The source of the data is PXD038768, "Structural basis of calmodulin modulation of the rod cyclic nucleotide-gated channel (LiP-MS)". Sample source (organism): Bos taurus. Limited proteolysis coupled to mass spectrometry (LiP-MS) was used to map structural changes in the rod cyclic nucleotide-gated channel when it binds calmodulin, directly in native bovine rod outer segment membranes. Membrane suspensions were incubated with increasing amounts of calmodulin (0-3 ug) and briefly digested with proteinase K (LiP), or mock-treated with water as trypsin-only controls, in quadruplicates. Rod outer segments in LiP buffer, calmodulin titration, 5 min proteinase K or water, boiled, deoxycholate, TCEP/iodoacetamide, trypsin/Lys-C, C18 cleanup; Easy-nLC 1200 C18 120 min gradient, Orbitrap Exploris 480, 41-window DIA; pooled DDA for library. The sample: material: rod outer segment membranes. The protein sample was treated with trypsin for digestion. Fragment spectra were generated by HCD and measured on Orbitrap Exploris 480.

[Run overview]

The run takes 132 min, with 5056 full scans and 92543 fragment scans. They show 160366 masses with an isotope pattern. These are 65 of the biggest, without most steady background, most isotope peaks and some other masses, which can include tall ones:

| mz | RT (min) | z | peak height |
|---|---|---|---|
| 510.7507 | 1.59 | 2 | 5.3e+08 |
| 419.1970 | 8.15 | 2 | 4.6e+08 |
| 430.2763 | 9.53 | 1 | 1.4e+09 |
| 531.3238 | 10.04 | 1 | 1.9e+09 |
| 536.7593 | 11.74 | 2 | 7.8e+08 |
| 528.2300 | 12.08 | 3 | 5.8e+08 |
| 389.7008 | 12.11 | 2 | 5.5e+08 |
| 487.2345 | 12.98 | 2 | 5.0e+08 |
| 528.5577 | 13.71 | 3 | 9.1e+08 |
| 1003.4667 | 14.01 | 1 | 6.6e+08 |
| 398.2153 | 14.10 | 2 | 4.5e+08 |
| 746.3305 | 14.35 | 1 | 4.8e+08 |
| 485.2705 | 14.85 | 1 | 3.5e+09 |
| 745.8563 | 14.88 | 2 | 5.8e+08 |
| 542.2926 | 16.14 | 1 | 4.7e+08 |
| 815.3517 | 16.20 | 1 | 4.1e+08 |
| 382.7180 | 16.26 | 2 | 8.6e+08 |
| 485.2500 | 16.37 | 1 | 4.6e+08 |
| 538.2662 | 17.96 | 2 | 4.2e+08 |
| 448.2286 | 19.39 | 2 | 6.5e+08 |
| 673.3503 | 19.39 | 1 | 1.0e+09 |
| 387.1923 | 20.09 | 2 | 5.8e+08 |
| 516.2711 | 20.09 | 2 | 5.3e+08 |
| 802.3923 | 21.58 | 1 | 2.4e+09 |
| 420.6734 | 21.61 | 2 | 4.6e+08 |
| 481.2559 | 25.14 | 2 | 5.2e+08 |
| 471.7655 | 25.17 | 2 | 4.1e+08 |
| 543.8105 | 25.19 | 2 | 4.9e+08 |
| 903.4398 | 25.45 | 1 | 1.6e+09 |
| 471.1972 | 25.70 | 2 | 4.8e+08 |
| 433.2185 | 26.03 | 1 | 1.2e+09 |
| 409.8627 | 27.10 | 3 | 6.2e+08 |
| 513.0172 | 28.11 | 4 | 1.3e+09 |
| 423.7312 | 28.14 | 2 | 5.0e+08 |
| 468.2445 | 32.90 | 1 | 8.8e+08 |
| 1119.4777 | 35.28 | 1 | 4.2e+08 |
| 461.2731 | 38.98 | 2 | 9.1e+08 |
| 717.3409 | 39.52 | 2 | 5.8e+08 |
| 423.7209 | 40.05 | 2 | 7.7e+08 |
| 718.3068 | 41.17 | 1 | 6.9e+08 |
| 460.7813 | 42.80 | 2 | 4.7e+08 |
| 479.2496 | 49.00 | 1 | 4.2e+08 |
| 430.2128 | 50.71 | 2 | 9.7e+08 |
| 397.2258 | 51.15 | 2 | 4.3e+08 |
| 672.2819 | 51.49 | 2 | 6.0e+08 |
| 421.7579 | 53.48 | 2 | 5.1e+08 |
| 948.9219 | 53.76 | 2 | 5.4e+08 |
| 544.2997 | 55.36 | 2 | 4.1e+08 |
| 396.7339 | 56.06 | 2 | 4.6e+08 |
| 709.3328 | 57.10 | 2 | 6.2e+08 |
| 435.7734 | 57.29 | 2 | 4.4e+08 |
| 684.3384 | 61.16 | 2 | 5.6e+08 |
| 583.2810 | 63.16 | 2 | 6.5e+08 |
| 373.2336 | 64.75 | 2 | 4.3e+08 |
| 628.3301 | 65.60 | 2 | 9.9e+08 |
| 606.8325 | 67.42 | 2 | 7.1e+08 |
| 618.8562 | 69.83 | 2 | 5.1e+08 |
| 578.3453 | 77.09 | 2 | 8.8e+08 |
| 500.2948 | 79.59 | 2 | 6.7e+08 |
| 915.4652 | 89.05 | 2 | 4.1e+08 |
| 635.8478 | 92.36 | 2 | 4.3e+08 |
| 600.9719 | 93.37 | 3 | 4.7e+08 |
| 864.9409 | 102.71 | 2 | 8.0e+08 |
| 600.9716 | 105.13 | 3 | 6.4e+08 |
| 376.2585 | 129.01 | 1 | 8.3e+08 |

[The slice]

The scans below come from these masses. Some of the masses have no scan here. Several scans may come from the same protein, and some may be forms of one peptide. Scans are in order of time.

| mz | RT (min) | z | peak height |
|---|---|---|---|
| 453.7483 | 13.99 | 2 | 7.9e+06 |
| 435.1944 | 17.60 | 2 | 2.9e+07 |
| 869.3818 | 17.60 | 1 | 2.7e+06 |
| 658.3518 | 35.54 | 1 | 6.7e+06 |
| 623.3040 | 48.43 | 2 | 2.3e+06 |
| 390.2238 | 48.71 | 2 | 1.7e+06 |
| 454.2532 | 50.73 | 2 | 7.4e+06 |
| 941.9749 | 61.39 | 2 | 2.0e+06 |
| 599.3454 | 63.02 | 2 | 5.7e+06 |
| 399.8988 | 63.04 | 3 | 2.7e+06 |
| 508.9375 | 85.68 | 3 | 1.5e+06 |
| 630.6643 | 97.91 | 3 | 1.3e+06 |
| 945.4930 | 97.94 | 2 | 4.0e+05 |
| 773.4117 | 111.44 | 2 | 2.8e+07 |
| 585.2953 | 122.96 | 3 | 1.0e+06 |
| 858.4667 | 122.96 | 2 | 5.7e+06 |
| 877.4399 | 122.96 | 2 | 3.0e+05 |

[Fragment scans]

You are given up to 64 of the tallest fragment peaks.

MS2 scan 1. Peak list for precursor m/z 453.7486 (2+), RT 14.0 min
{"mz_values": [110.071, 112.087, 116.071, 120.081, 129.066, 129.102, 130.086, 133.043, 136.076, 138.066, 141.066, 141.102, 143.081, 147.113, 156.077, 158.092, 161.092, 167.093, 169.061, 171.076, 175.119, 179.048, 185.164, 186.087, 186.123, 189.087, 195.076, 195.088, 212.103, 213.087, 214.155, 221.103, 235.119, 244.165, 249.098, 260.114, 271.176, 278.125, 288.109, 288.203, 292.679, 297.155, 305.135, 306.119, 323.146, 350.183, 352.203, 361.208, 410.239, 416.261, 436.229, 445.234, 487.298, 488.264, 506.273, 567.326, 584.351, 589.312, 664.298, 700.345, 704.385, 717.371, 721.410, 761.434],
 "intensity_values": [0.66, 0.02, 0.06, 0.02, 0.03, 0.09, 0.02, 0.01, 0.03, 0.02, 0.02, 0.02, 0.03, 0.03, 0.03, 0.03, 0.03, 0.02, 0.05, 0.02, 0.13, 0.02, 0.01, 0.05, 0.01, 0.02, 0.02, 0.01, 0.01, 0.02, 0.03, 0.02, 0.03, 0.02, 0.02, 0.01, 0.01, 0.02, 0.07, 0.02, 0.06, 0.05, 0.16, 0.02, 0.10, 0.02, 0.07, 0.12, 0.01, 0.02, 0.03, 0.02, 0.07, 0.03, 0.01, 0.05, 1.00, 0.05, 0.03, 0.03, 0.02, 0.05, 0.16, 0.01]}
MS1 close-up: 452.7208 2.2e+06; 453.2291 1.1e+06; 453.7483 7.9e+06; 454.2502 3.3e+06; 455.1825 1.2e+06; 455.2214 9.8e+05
Matched peaks: immonium H 110.071, immonium R-NH3 112.087, a_2 158.092, b_2-NH3 169.061, y_1 175.119, b_2 186.087, internal HP 235.119, y_2-NH3 271.176, y_2 288.203, y_5++ 292.679, internal PAQ 297.155, b_3-H2O 305.135, b_3-NH3 306.119, b_3 323.146, y_6++ 361.208, internal PAQL 410.239, y_3 416.261, precursor-NH3++ 445.234, y_4 487.298, y_5-NH3 567.326, y_5 584.351, y_6-NH3 704.385, y_6 721.410
Peptide matches:
  GQHPAQLR, probability 99%
Protein: Pyrroline-5-carboxylate reductase 3 (PYCR3, Q58D08)

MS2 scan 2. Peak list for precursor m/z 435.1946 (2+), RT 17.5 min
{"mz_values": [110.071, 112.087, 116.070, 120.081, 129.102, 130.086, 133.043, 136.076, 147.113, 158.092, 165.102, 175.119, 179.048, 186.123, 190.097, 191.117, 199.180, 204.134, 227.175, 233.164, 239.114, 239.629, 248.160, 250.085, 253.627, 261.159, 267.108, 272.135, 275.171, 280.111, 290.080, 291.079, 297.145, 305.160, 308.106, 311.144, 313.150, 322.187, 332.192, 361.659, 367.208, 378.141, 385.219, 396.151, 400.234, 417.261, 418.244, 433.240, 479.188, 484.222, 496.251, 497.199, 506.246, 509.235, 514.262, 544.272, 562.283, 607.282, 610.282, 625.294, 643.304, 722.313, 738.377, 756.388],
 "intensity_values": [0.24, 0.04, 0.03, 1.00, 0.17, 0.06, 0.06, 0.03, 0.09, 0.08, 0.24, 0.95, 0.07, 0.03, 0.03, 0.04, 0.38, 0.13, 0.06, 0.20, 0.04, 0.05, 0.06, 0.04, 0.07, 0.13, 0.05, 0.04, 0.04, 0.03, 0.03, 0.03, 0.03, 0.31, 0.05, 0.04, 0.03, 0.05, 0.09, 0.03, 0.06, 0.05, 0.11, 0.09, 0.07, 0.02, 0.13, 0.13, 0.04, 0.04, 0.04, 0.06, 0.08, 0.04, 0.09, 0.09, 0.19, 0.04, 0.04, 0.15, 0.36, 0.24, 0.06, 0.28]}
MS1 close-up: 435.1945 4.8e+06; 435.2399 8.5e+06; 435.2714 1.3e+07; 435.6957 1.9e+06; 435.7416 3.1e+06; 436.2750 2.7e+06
Matched peaks: immonium F 120.081, y_1-H2O 129.102, y_1-NH3 130.086, immonium C(cam) 133.043, y_1 147.113, y_2-H2O 186.123, y_2 204.134, y_3 275.171, a_2 280.111, b_2 308.106, y_4 332.192, y_7++ 361.659, y_5 433.240, y_6-H2O 544.272, y_6 562.283, y_7 722.313
Peptide matches:
  FC(+57.02)ETGAGK, probability 99%
Protein: Tubulin alpha-4A chain (TUBA4A, P81948)

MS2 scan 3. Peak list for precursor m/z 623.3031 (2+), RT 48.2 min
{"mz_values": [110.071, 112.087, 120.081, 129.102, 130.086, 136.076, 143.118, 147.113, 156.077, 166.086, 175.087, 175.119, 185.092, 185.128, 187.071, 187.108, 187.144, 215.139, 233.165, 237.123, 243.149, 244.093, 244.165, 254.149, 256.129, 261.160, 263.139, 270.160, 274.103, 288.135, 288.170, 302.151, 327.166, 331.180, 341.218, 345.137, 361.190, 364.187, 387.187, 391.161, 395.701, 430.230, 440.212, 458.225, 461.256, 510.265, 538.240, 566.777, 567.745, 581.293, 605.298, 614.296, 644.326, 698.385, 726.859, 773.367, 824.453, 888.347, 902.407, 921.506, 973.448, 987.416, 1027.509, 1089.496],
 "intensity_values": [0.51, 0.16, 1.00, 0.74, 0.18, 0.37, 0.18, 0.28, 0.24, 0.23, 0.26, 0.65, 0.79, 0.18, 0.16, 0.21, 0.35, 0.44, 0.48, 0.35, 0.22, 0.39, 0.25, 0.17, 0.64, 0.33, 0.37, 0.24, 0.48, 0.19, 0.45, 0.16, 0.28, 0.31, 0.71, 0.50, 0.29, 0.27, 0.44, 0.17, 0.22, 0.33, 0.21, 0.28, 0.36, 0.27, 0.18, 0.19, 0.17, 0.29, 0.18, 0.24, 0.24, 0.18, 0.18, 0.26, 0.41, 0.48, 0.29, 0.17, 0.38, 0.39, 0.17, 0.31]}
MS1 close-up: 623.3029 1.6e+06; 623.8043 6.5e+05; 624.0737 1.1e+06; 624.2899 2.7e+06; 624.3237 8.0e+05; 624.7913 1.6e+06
Matched peaks: immonium R-NH3 112.087, y_1 175.119, b_2 185.092, b_3 256.129, internal ESG 274.103, b_4 327.166, y_5++ 331.180, y_6-NH3++ 387.187, y_6++ 395.701, y_10++ 566.777, precursor-H2O++ 614.296, y_5-NH3 644.326, y_6-NH3 773.367, y_7-NH3 902.407, y_8-NH3 973.448
Peptide matches:
  (+42.01)-AAAAEESGWRR, probability 99%
Protein: Pyrroline-5-carboxylate reductase 3 (PYCR3, Q58D08)

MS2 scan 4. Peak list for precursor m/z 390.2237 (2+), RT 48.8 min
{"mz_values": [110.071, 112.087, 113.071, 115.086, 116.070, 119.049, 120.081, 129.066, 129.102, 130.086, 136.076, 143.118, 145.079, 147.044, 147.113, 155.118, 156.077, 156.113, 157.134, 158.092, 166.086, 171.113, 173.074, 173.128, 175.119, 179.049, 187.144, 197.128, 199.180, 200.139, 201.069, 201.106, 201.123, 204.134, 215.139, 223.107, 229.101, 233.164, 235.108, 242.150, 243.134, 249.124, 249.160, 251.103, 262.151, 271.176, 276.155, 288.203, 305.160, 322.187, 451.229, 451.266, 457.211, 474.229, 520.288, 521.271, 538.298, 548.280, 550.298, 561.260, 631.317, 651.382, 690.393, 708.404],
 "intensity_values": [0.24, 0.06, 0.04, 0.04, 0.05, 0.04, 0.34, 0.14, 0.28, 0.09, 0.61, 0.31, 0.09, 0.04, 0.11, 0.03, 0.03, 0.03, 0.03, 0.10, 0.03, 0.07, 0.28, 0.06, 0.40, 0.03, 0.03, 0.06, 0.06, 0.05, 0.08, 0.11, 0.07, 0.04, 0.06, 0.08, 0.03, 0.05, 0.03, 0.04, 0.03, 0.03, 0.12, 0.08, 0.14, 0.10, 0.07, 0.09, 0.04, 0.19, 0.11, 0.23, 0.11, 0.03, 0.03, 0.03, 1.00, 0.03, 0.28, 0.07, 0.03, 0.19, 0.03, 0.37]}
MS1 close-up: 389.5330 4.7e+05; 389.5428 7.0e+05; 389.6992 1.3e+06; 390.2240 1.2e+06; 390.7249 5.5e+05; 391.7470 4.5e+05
Matched peaks: immonium R-NH3 112.087, b_2 129.066, immonium Y 136.076, internal GL-CO 143.118, y_1-NH3 158.092, internal GL 171.113, internal LS-CO 173.128, y_1 175.119, internal LS 201.123, internal SY-CO 223.107, b_3 242.150, internal SY 251.103, y_2-NH3 271.176, y_2 288.203, y_3 451.266, y_4-H2O 520.288, y_4-NH3 521.271, y_4 538.298, y_5 651.382, y_6-H2O 690.393, y_6 708.404
Peptide matches:
  AGLSYIR, probability 99%
Protein: ATP synthase F(1) complex subunit epsilon, mitochondrial (ATP5F1E, P05632)

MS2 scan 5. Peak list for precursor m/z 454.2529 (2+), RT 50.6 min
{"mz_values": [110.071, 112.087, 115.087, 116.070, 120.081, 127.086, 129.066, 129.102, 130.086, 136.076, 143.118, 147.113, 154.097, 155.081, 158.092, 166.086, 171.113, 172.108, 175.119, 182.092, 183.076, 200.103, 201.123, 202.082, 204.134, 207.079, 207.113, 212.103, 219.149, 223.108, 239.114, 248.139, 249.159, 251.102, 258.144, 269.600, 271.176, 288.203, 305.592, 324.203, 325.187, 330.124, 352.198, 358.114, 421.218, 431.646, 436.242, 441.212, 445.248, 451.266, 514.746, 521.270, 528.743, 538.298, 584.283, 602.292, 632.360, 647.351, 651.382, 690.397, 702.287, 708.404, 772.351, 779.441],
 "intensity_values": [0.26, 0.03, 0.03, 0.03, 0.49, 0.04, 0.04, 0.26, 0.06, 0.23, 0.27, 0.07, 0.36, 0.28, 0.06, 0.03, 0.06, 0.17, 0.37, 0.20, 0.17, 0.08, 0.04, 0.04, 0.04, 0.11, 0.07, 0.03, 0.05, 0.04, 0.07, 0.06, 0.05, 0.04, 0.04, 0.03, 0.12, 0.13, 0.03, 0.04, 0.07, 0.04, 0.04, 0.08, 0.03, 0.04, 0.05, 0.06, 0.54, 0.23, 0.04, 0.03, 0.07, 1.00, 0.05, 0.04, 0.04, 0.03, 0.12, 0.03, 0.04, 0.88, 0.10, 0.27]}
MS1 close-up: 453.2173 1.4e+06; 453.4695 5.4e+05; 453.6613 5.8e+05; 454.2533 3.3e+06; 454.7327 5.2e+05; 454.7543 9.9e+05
Relative to scan 4, the neutral mass is about 128.06 Da heavier. Recurring here: that scan's y_1, y_2, y_3, y_4, y_5 and y_6.
Matched peaks: immonium R-NH3 112.087, internal AG 129.066, immonium Y 136.076, internal GL-CO 143.118, y_1-NH3 158.092, internal GL 171.113, a_2 172.108, y_1 175.119, b_2-H2O 182.092, b_2-NH3 183.076, b_2 200.103, internal LS 201.123, internal SY-CO 223.108, b_3-H2O 239.114, internal SY 251.102, internal GLS 258.144, y_2-NH3 271.176, y_2 288.203, b_4-H2O 352.198, precursor-H2O++ 445.248, y_3 451.266, y_4-NH3 521.270, y_4 538.298, b_6-H2O 602.292, y_5 651.382, y_6-H2O 690.397, y_6 708.404, y_7 779.441
Peptide matches:
  QAGLSYIR, probability 99%
Protein: ATP synthase F(1) complex subunit epsilon, mitochondrial (ATP5F1E, P05632)

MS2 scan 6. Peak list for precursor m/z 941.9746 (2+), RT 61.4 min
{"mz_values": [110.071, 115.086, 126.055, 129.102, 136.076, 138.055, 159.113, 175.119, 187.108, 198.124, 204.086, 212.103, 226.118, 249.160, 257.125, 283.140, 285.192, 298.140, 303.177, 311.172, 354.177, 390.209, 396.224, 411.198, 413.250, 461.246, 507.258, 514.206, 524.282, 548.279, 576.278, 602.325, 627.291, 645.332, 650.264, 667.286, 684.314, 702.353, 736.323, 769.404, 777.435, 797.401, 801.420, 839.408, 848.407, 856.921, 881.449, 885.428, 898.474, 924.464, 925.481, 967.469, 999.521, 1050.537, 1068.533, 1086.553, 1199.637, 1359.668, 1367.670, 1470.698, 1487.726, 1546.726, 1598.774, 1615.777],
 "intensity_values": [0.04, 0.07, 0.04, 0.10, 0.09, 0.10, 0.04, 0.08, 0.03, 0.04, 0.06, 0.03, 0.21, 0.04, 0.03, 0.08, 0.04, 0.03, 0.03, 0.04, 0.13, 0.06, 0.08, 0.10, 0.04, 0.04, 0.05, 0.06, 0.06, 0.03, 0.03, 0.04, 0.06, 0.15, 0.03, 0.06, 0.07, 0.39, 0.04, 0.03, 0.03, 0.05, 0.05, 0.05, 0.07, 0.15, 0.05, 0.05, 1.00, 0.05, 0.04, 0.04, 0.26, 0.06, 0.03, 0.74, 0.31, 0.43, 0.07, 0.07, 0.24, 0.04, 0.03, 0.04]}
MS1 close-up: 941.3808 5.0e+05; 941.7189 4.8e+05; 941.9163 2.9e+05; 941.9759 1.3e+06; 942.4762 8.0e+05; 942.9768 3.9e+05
Matched peaks: y_1 175.119, internal PQ-CO 198.124, internal PQ 226.118, internal QQ 257.125, internal GPQ 283.140, y_2 303.177, internal PQQ 354.177, y_3 390.209, b_4 396.224, internal GPQQ 411.198, y_4 461.246, b_5-NH3 507.258, internal PQQC(+57.02) 514.206, b_5 524.282, y_5 548.279, internal PQQC(+57.02)I 627.291, y_6 645.332, b_6-NH3 667.286, b_6 684.314, y_7 702.353, a_7 769.404, b_7 797.401, y_8 801.420, y_16-NH3++ 848.407, y_16++ 856.921, y_9-NH3 881.449, y_17++ 885.428, y_9 898.474, b_9-H2O 967.469, y_10 999.521, y_11-H2O 1068.533, y_11 1086.553, y_12 1199.637, y_13 1359.668, y_14-NH3 1470.698, y_14 1487.726, y_15 1615.777
Peptide matches:
  IGPQQC(+57.02)ISTPVGPSASQR, probability 99%
Protein: RAB2B, member RAS oncogene family (RAB2B, E1BC58)

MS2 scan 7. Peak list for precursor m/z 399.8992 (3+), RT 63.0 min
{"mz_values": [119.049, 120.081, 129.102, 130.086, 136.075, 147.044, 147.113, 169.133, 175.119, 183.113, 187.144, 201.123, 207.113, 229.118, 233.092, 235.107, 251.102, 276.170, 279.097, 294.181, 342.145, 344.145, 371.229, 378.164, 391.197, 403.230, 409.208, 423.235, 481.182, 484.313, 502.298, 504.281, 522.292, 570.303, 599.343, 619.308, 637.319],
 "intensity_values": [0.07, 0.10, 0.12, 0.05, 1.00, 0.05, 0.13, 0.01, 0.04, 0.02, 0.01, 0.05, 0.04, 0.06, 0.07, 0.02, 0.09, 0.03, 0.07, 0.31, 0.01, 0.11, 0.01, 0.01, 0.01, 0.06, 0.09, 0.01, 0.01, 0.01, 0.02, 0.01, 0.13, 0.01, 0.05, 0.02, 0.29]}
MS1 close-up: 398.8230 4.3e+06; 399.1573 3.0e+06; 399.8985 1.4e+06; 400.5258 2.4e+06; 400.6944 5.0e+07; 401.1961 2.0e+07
Matched peaks: y_1 175.119, b_3 371.229, y_3 403.230, b_4 484.313, y_4 502.298, b_5 599.343
Peptide matches:
  KEIIDPVLDR, probability 90%
Protein: Tubulin alpha-4A chain (TUBA4A, P81948)

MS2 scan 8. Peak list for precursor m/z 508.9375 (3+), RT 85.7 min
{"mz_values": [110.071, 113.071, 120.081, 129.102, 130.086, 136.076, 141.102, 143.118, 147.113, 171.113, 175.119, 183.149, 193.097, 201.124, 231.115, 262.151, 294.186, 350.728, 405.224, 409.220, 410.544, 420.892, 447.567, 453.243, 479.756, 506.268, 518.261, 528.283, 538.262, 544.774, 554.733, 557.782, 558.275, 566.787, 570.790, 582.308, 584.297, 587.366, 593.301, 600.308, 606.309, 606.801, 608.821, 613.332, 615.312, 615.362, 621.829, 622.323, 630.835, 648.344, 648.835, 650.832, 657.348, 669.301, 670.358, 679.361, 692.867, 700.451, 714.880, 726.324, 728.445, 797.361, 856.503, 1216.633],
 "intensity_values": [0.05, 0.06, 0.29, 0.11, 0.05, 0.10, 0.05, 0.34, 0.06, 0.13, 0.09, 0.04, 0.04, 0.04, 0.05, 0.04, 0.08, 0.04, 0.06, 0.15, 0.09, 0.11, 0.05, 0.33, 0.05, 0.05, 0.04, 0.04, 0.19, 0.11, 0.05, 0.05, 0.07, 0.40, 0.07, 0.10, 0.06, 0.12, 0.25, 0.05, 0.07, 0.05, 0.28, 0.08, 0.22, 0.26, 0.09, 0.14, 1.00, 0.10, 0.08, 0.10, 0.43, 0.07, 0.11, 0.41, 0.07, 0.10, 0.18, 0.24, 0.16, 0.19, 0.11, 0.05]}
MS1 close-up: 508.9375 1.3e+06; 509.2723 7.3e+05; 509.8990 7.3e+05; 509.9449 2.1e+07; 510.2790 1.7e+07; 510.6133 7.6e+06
Matched peaks: immonium F 120.081, y_1 175.119, b_2-H2O 231.115, y_2 262.151, b_3 405.224, y_3 409.220, y_4 538.262, a_5 587.366, b_5 615.362, y_5 669.301, a_6 700.451, y_6 726.324, b_6 728.445, y_7 797.361, b_8 856.503
Peptide matches:
  FTRPIIAGMEFSR, probability 99%
Protein: Sphingosine 1-phosphate receptor 1 (S1PR1, Q5E9P3)

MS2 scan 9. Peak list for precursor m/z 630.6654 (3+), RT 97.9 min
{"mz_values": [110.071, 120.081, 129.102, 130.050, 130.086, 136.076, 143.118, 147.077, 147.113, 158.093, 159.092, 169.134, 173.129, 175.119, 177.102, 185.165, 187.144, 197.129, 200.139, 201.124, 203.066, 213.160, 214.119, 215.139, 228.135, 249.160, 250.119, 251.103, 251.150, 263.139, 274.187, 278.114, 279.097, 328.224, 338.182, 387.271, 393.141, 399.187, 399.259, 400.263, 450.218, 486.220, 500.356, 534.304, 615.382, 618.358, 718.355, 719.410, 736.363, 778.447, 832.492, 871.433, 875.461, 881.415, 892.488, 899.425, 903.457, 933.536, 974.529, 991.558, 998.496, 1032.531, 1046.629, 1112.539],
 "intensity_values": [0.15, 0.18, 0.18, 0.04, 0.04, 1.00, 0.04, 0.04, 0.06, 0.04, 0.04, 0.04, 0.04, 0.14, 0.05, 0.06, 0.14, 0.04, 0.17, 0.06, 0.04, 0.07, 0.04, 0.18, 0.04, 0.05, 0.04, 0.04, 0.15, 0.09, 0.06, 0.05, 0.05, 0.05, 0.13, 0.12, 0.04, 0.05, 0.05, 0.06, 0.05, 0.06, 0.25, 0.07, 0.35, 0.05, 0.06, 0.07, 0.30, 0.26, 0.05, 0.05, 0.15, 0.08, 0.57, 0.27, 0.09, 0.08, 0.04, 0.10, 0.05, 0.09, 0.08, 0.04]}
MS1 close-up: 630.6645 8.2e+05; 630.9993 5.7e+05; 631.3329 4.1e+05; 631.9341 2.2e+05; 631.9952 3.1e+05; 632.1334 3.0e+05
Matched peaks: immonium H 110.071, immonium Y 136.076, y_1-NH3 158.093, internal PV-CO 169.134, y_1 175.119, internal IV-CO 185.165, internal PV 197.129, internal SD 203.066, internal IV 213.160, internal VN 214.119, internal NY-CO 250.119, internal DY-CO 251.103, b_2 251.150, internal YV 263.139, y_2 274.187, internal NY 278.114, internal DY 279.097, b_3 338.182, y_3 387.271, internal NYD 393.141, internal PVSD 399.187, b_8++ 450.218, y_4 500.356, b_5 534.304, y_5 615.382, b_7-H2O 718.355, b_7 736.363, y_6 778.447, a_8 871.433, y_7-NH3 875.461, b_8-H2O 881.415, y_7 892.488, b_8 899.425, y_8-NH3 974.529, y_8 991.558, b_9 998.496, b_10 1112.539
Peptide matches:
  LHSPVSDYVNYDIIVR, probability 99%
Protein: Sphingosine 1-phosphate receptor 1 (S1PR1, Q5E9P3)

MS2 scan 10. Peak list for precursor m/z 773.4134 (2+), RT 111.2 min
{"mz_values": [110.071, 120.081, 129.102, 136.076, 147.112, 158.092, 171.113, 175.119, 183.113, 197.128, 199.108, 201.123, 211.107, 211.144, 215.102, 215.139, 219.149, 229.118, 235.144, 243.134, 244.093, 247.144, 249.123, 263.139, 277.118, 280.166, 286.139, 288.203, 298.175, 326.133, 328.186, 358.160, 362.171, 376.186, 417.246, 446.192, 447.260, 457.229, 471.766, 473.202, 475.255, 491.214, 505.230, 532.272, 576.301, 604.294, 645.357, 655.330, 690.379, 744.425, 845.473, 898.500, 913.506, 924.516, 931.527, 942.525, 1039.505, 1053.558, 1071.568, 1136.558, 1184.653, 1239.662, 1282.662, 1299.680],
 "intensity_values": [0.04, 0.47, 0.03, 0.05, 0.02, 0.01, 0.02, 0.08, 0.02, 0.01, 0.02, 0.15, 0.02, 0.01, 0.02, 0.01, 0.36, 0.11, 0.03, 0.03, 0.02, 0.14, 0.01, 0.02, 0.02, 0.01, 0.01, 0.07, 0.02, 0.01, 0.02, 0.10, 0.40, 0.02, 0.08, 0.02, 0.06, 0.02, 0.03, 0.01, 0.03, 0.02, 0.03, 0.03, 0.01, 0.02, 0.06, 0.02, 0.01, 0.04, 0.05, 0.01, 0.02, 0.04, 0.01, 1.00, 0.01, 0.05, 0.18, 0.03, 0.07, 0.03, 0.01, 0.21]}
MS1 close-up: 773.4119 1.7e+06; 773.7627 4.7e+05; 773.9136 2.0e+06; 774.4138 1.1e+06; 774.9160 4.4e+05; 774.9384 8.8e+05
Matched peaks: immonium F 120.081, y_1-NH3 158.092, internal PT-CO 171.113, y_1 175.119, internal TV-H2O 183.113, internal PT 199.108, internal TV 201.123, internal VD 215.102, internal LE-CO 215.139, a_2 219.149, internal DL 229.118, internal LE 243.134, b_2 247.144, internal PTV-H2O 280.166, y_2 288.203, internal PTV 298.175, internal VDL 328.186, internal DLE 358.160, b_3 362.171, y_3 417.246, a_4 447.260, internal VDLE 457.229, y_8++ 471.766, b_4 475.255, y_4 532.272, a_5 576.301, b_5 604.294, y_5 645.357, internal PTVIDE 655.330, y_6 744.425, y_7 845.473, y_8-H2O 924.516, y_8 942.525, y_9-H2O 1053.558, y_9 1071.568, y_10 1184.653, y_11-NH3 1282.662, y_11 1299.680
Peptide matches:
  FVDLEPTVIDEIR, probability 99%
Protein: Tubulin alpha-4A chain (TUBA4A, P81948)

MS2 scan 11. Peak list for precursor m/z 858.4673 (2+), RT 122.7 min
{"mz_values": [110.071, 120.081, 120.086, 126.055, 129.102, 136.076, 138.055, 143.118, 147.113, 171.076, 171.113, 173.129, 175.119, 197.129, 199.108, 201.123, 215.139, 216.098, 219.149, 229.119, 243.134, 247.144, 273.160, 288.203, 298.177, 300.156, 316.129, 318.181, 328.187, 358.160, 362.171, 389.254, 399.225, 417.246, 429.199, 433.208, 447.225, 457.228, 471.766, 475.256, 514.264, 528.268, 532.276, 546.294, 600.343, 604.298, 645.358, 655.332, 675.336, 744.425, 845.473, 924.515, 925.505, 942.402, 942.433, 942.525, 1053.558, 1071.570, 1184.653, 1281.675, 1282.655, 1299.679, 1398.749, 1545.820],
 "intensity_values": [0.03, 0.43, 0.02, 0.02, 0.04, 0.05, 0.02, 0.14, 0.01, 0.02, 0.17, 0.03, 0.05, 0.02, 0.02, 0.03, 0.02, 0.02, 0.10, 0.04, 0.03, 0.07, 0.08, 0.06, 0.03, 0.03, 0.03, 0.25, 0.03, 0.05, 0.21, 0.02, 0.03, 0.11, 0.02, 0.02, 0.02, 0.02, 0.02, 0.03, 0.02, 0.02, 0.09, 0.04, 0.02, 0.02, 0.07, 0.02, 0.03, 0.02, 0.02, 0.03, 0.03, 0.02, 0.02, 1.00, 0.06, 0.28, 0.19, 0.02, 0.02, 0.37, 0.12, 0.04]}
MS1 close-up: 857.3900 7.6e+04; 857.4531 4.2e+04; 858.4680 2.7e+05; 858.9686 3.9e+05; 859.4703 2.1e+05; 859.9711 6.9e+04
Against scan 10, the neutral mass is about 170.11 Da heavier. Shared peaks include that scan's y_1, y_2, y_6, y_7, y_8 and y_8++. Shifted by that mass: scan 10's b_2 to 417.246 (b_4 here), b_3 to 532.276 (b_5 here), b_4 to 645.358 (b_6 here).
Matched peaks: immonium F 120.081, a_2 143.118, b_2 171.113, internal TV-CO 173.129, y_1 175.119, internal PT 199.108, internal TV 201.123, internal LE-CO 215.139, internal VF-CO 219.149, internal DL 229.119, internal LE 243.134, internal VF 247.144, y_2 288.203, internal PTV 298.177, b_3 318.181, internal VDL 328.187, internal DLE 358.160, internal FVD 362.171, a_4 389.254, b_4 417.246, internal VDLE 457.228, y_8++ 471.766, internal FVDL 475.256, b_5-H2O 514.264, b_5 532.276, b_6 645.358, internal PTVIDE 655.332, y_6 744.425, y_7 845.473, y_8-H2O 924.515, y_8-NH3 925.505, y_8 942.525, b_10-H2O 1053.558, b_10 1071.570, b_11 1184.653, b_12-H2O 1281.675, y_11-NH3 1282.655, b_12 1299.679, y_12 1398.749, y_13 1545.820
Peptide matches:
  AVFVDLEPTVIDEIR, probability 99%
Protein: Tubulin alpha-4A chain (TUBA4A, P81948)

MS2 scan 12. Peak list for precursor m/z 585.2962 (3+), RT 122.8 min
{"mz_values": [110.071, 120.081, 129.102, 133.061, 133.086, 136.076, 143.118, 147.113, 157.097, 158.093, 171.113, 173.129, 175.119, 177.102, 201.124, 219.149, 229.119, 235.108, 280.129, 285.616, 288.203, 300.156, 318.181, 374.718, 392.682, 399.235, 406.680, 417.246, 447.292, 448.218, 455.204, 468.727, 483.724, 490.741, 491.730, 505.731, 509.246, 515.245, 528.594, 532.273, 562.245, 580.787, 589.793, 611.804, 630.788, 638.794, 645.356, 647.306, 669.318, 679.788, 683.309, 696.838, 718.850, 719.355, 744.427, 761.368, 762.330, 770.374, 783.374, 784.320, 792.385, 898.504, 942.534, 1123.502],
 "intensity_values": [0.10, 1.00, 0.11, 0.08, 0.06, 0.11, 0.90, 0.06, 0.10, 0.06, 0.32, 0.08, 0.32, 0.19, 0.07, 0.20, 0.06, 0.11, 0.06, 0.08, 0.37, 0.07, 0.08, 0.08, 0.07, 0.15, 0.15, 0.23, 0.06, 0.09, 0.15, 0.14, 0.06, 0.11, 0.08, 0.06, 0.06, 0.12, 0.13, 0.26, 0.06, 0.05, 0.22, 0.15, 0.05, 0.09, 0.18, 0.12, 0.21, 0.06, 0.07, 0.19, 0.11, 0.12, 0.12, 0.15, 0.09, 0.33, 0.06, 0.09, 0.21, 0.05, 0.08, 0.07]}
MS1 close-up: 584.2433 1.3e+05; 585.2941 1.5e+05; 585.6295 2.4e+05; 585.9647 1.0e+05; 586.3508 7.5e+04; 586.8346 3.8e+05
Matched peaks: nothing assigned
Peptide matches: no confident match

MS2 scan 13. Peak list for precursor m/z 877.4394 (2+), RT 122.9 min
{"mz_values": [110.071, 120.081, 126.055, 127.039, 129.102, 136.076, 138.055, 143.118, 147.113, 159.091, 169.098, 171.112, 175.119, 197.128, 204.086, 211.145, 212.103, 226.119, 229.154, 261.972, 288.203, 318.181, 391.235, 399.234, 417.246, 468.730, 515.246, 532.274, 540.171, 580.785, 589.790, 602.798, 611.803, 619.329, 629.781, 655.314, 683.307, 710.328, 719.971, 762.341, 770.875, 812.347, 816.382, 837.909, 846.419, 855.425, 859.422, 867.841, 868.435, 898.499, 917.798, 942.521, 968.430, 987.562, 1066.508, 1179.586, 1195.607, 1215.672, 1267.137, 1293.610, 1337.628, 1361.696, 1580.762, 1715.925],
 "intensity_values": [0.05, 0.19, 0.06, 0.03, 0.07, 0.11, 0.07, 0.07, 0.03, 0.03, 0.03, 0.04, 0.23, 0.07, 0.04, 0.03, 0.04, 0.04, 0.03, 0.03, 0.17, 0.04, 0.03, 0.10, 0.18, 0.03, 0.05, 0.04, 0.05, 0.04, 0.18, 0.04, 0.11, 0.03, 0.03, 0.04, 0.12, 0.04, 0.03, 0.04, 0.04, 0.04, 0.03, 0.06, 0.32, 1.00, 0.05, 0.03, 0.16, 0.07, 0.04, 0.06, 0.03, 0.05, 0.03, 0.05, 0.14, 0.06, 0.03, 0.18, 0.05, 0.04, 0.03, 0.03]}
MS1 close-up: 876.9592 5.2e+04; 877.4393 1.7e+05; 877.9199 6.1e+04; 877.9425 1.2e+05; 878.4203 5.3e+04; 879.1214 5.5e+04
Against scan 11, the neutral mass is about 37.94 Da heavier. Shared peaks include scan 11's b_2, b_3, b_4, y_1, y_2 and y_8. Moved by the same mass: that scan's b_6 to 683.307, b_12 to 1337.628.
Matched peaks: immonium F 120.081, a_2 143.118, b_2 171.112, y_1 175.119, y_2 288.203, b_3 318.181, b_4-H2O 399.234, b_4 417.246, y_4-NH3 515.246, y_4 532.274, a_6 655.314, b_6 683.307, b_7 812.347, precursor-H2O++ 868.435, y_8 942.521, b_12 1337.628
Peptide matches:
  AVFVDLEPTVIDEIR plus a calcium ion in place of two protons (+37.947 Da), site not determined, probability 90%
Protein: Tubulin alpha-4A chain (TUBA4A, P81948)

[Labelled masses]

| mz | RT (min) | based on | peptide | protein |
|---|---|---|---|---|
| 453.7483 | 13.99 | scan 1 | GQHPAQLR | PYCR3 |
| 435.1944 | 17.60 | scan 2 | FC(+57.02)ETGAGK | TUBA4A |
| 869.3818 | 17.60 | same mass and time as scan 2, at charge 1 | FC(+57.02)ETGAGK | TUBA4A |
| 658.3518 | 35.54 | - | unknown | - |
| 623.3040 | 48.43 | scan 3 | (+42.01)-AAAAEESGWRR | PYCR3 |
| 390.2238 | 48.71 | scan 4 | AGLSYIR | ATP5F1E |
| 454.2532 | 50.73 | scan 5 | QAGLSYIR | ATP5F1E |
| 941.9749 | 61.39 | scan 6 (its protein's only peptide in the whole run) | IGPQQC(+57.02)ISTPVGPSASQR | RAB2B (rests on one peptide) |
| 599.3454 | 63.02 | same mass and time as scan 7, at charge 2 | KEIIDPVLDR | TUBA4A |
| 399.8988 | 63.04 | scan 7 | KEIIDPVLDR | TUBA4A |
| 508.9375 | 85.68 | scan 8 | FTRPIIAGMEFSR | S1PR1 |
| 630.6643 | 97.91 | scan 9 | LHSPVSDYVNYDIIVR | S1PR1 |
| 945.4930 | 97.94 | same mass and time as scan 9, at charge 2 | LHSPVSDYVNYDIIVR | S1PR1 |
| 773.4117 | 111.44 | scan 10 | FVDLEPTVIDEIR | TUBA4A |
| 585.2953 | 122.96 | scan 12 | unknown | - |
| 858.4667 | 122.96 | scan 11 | AVFVDLEPTVIDEIR | TUBA4A |
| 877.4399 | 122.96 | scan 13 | AVFVDLEPTVIDEIR, carrying a calcium ion in place of two protons (+37.947 Da) at an undetermined site | TUBA4A |

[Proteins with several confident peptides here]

- Scans 1 and 3: 2 peptides of Pyrroline-5-carboxylate reductase 3 (PYCR3, Q58D08). These scans cover residues 2-12 and 226-233 of its 308 residues.
- Scans 2, 7, 10, 11 and 13: 4 peptides of Tubulin alpha-4A chain (TUBA4A, P81948). These scans cover residues 53-60, 65-79 and 112-121 of its 448 residues.
- Scans 4 and 5: 2 peptides of ATP synthase F(1) complex subunit epsilon, mitochondrial (ATP5F1E, P05632). These scans cover residues 7-14 of its 51 residues.
- Scans 8 and 9: 2 peptides of Sphingosine 1-phosphate receptor 1 (S1PR1, Q5E9P3). These scans cover residues 12-27 and 340-352 of its 382 residues.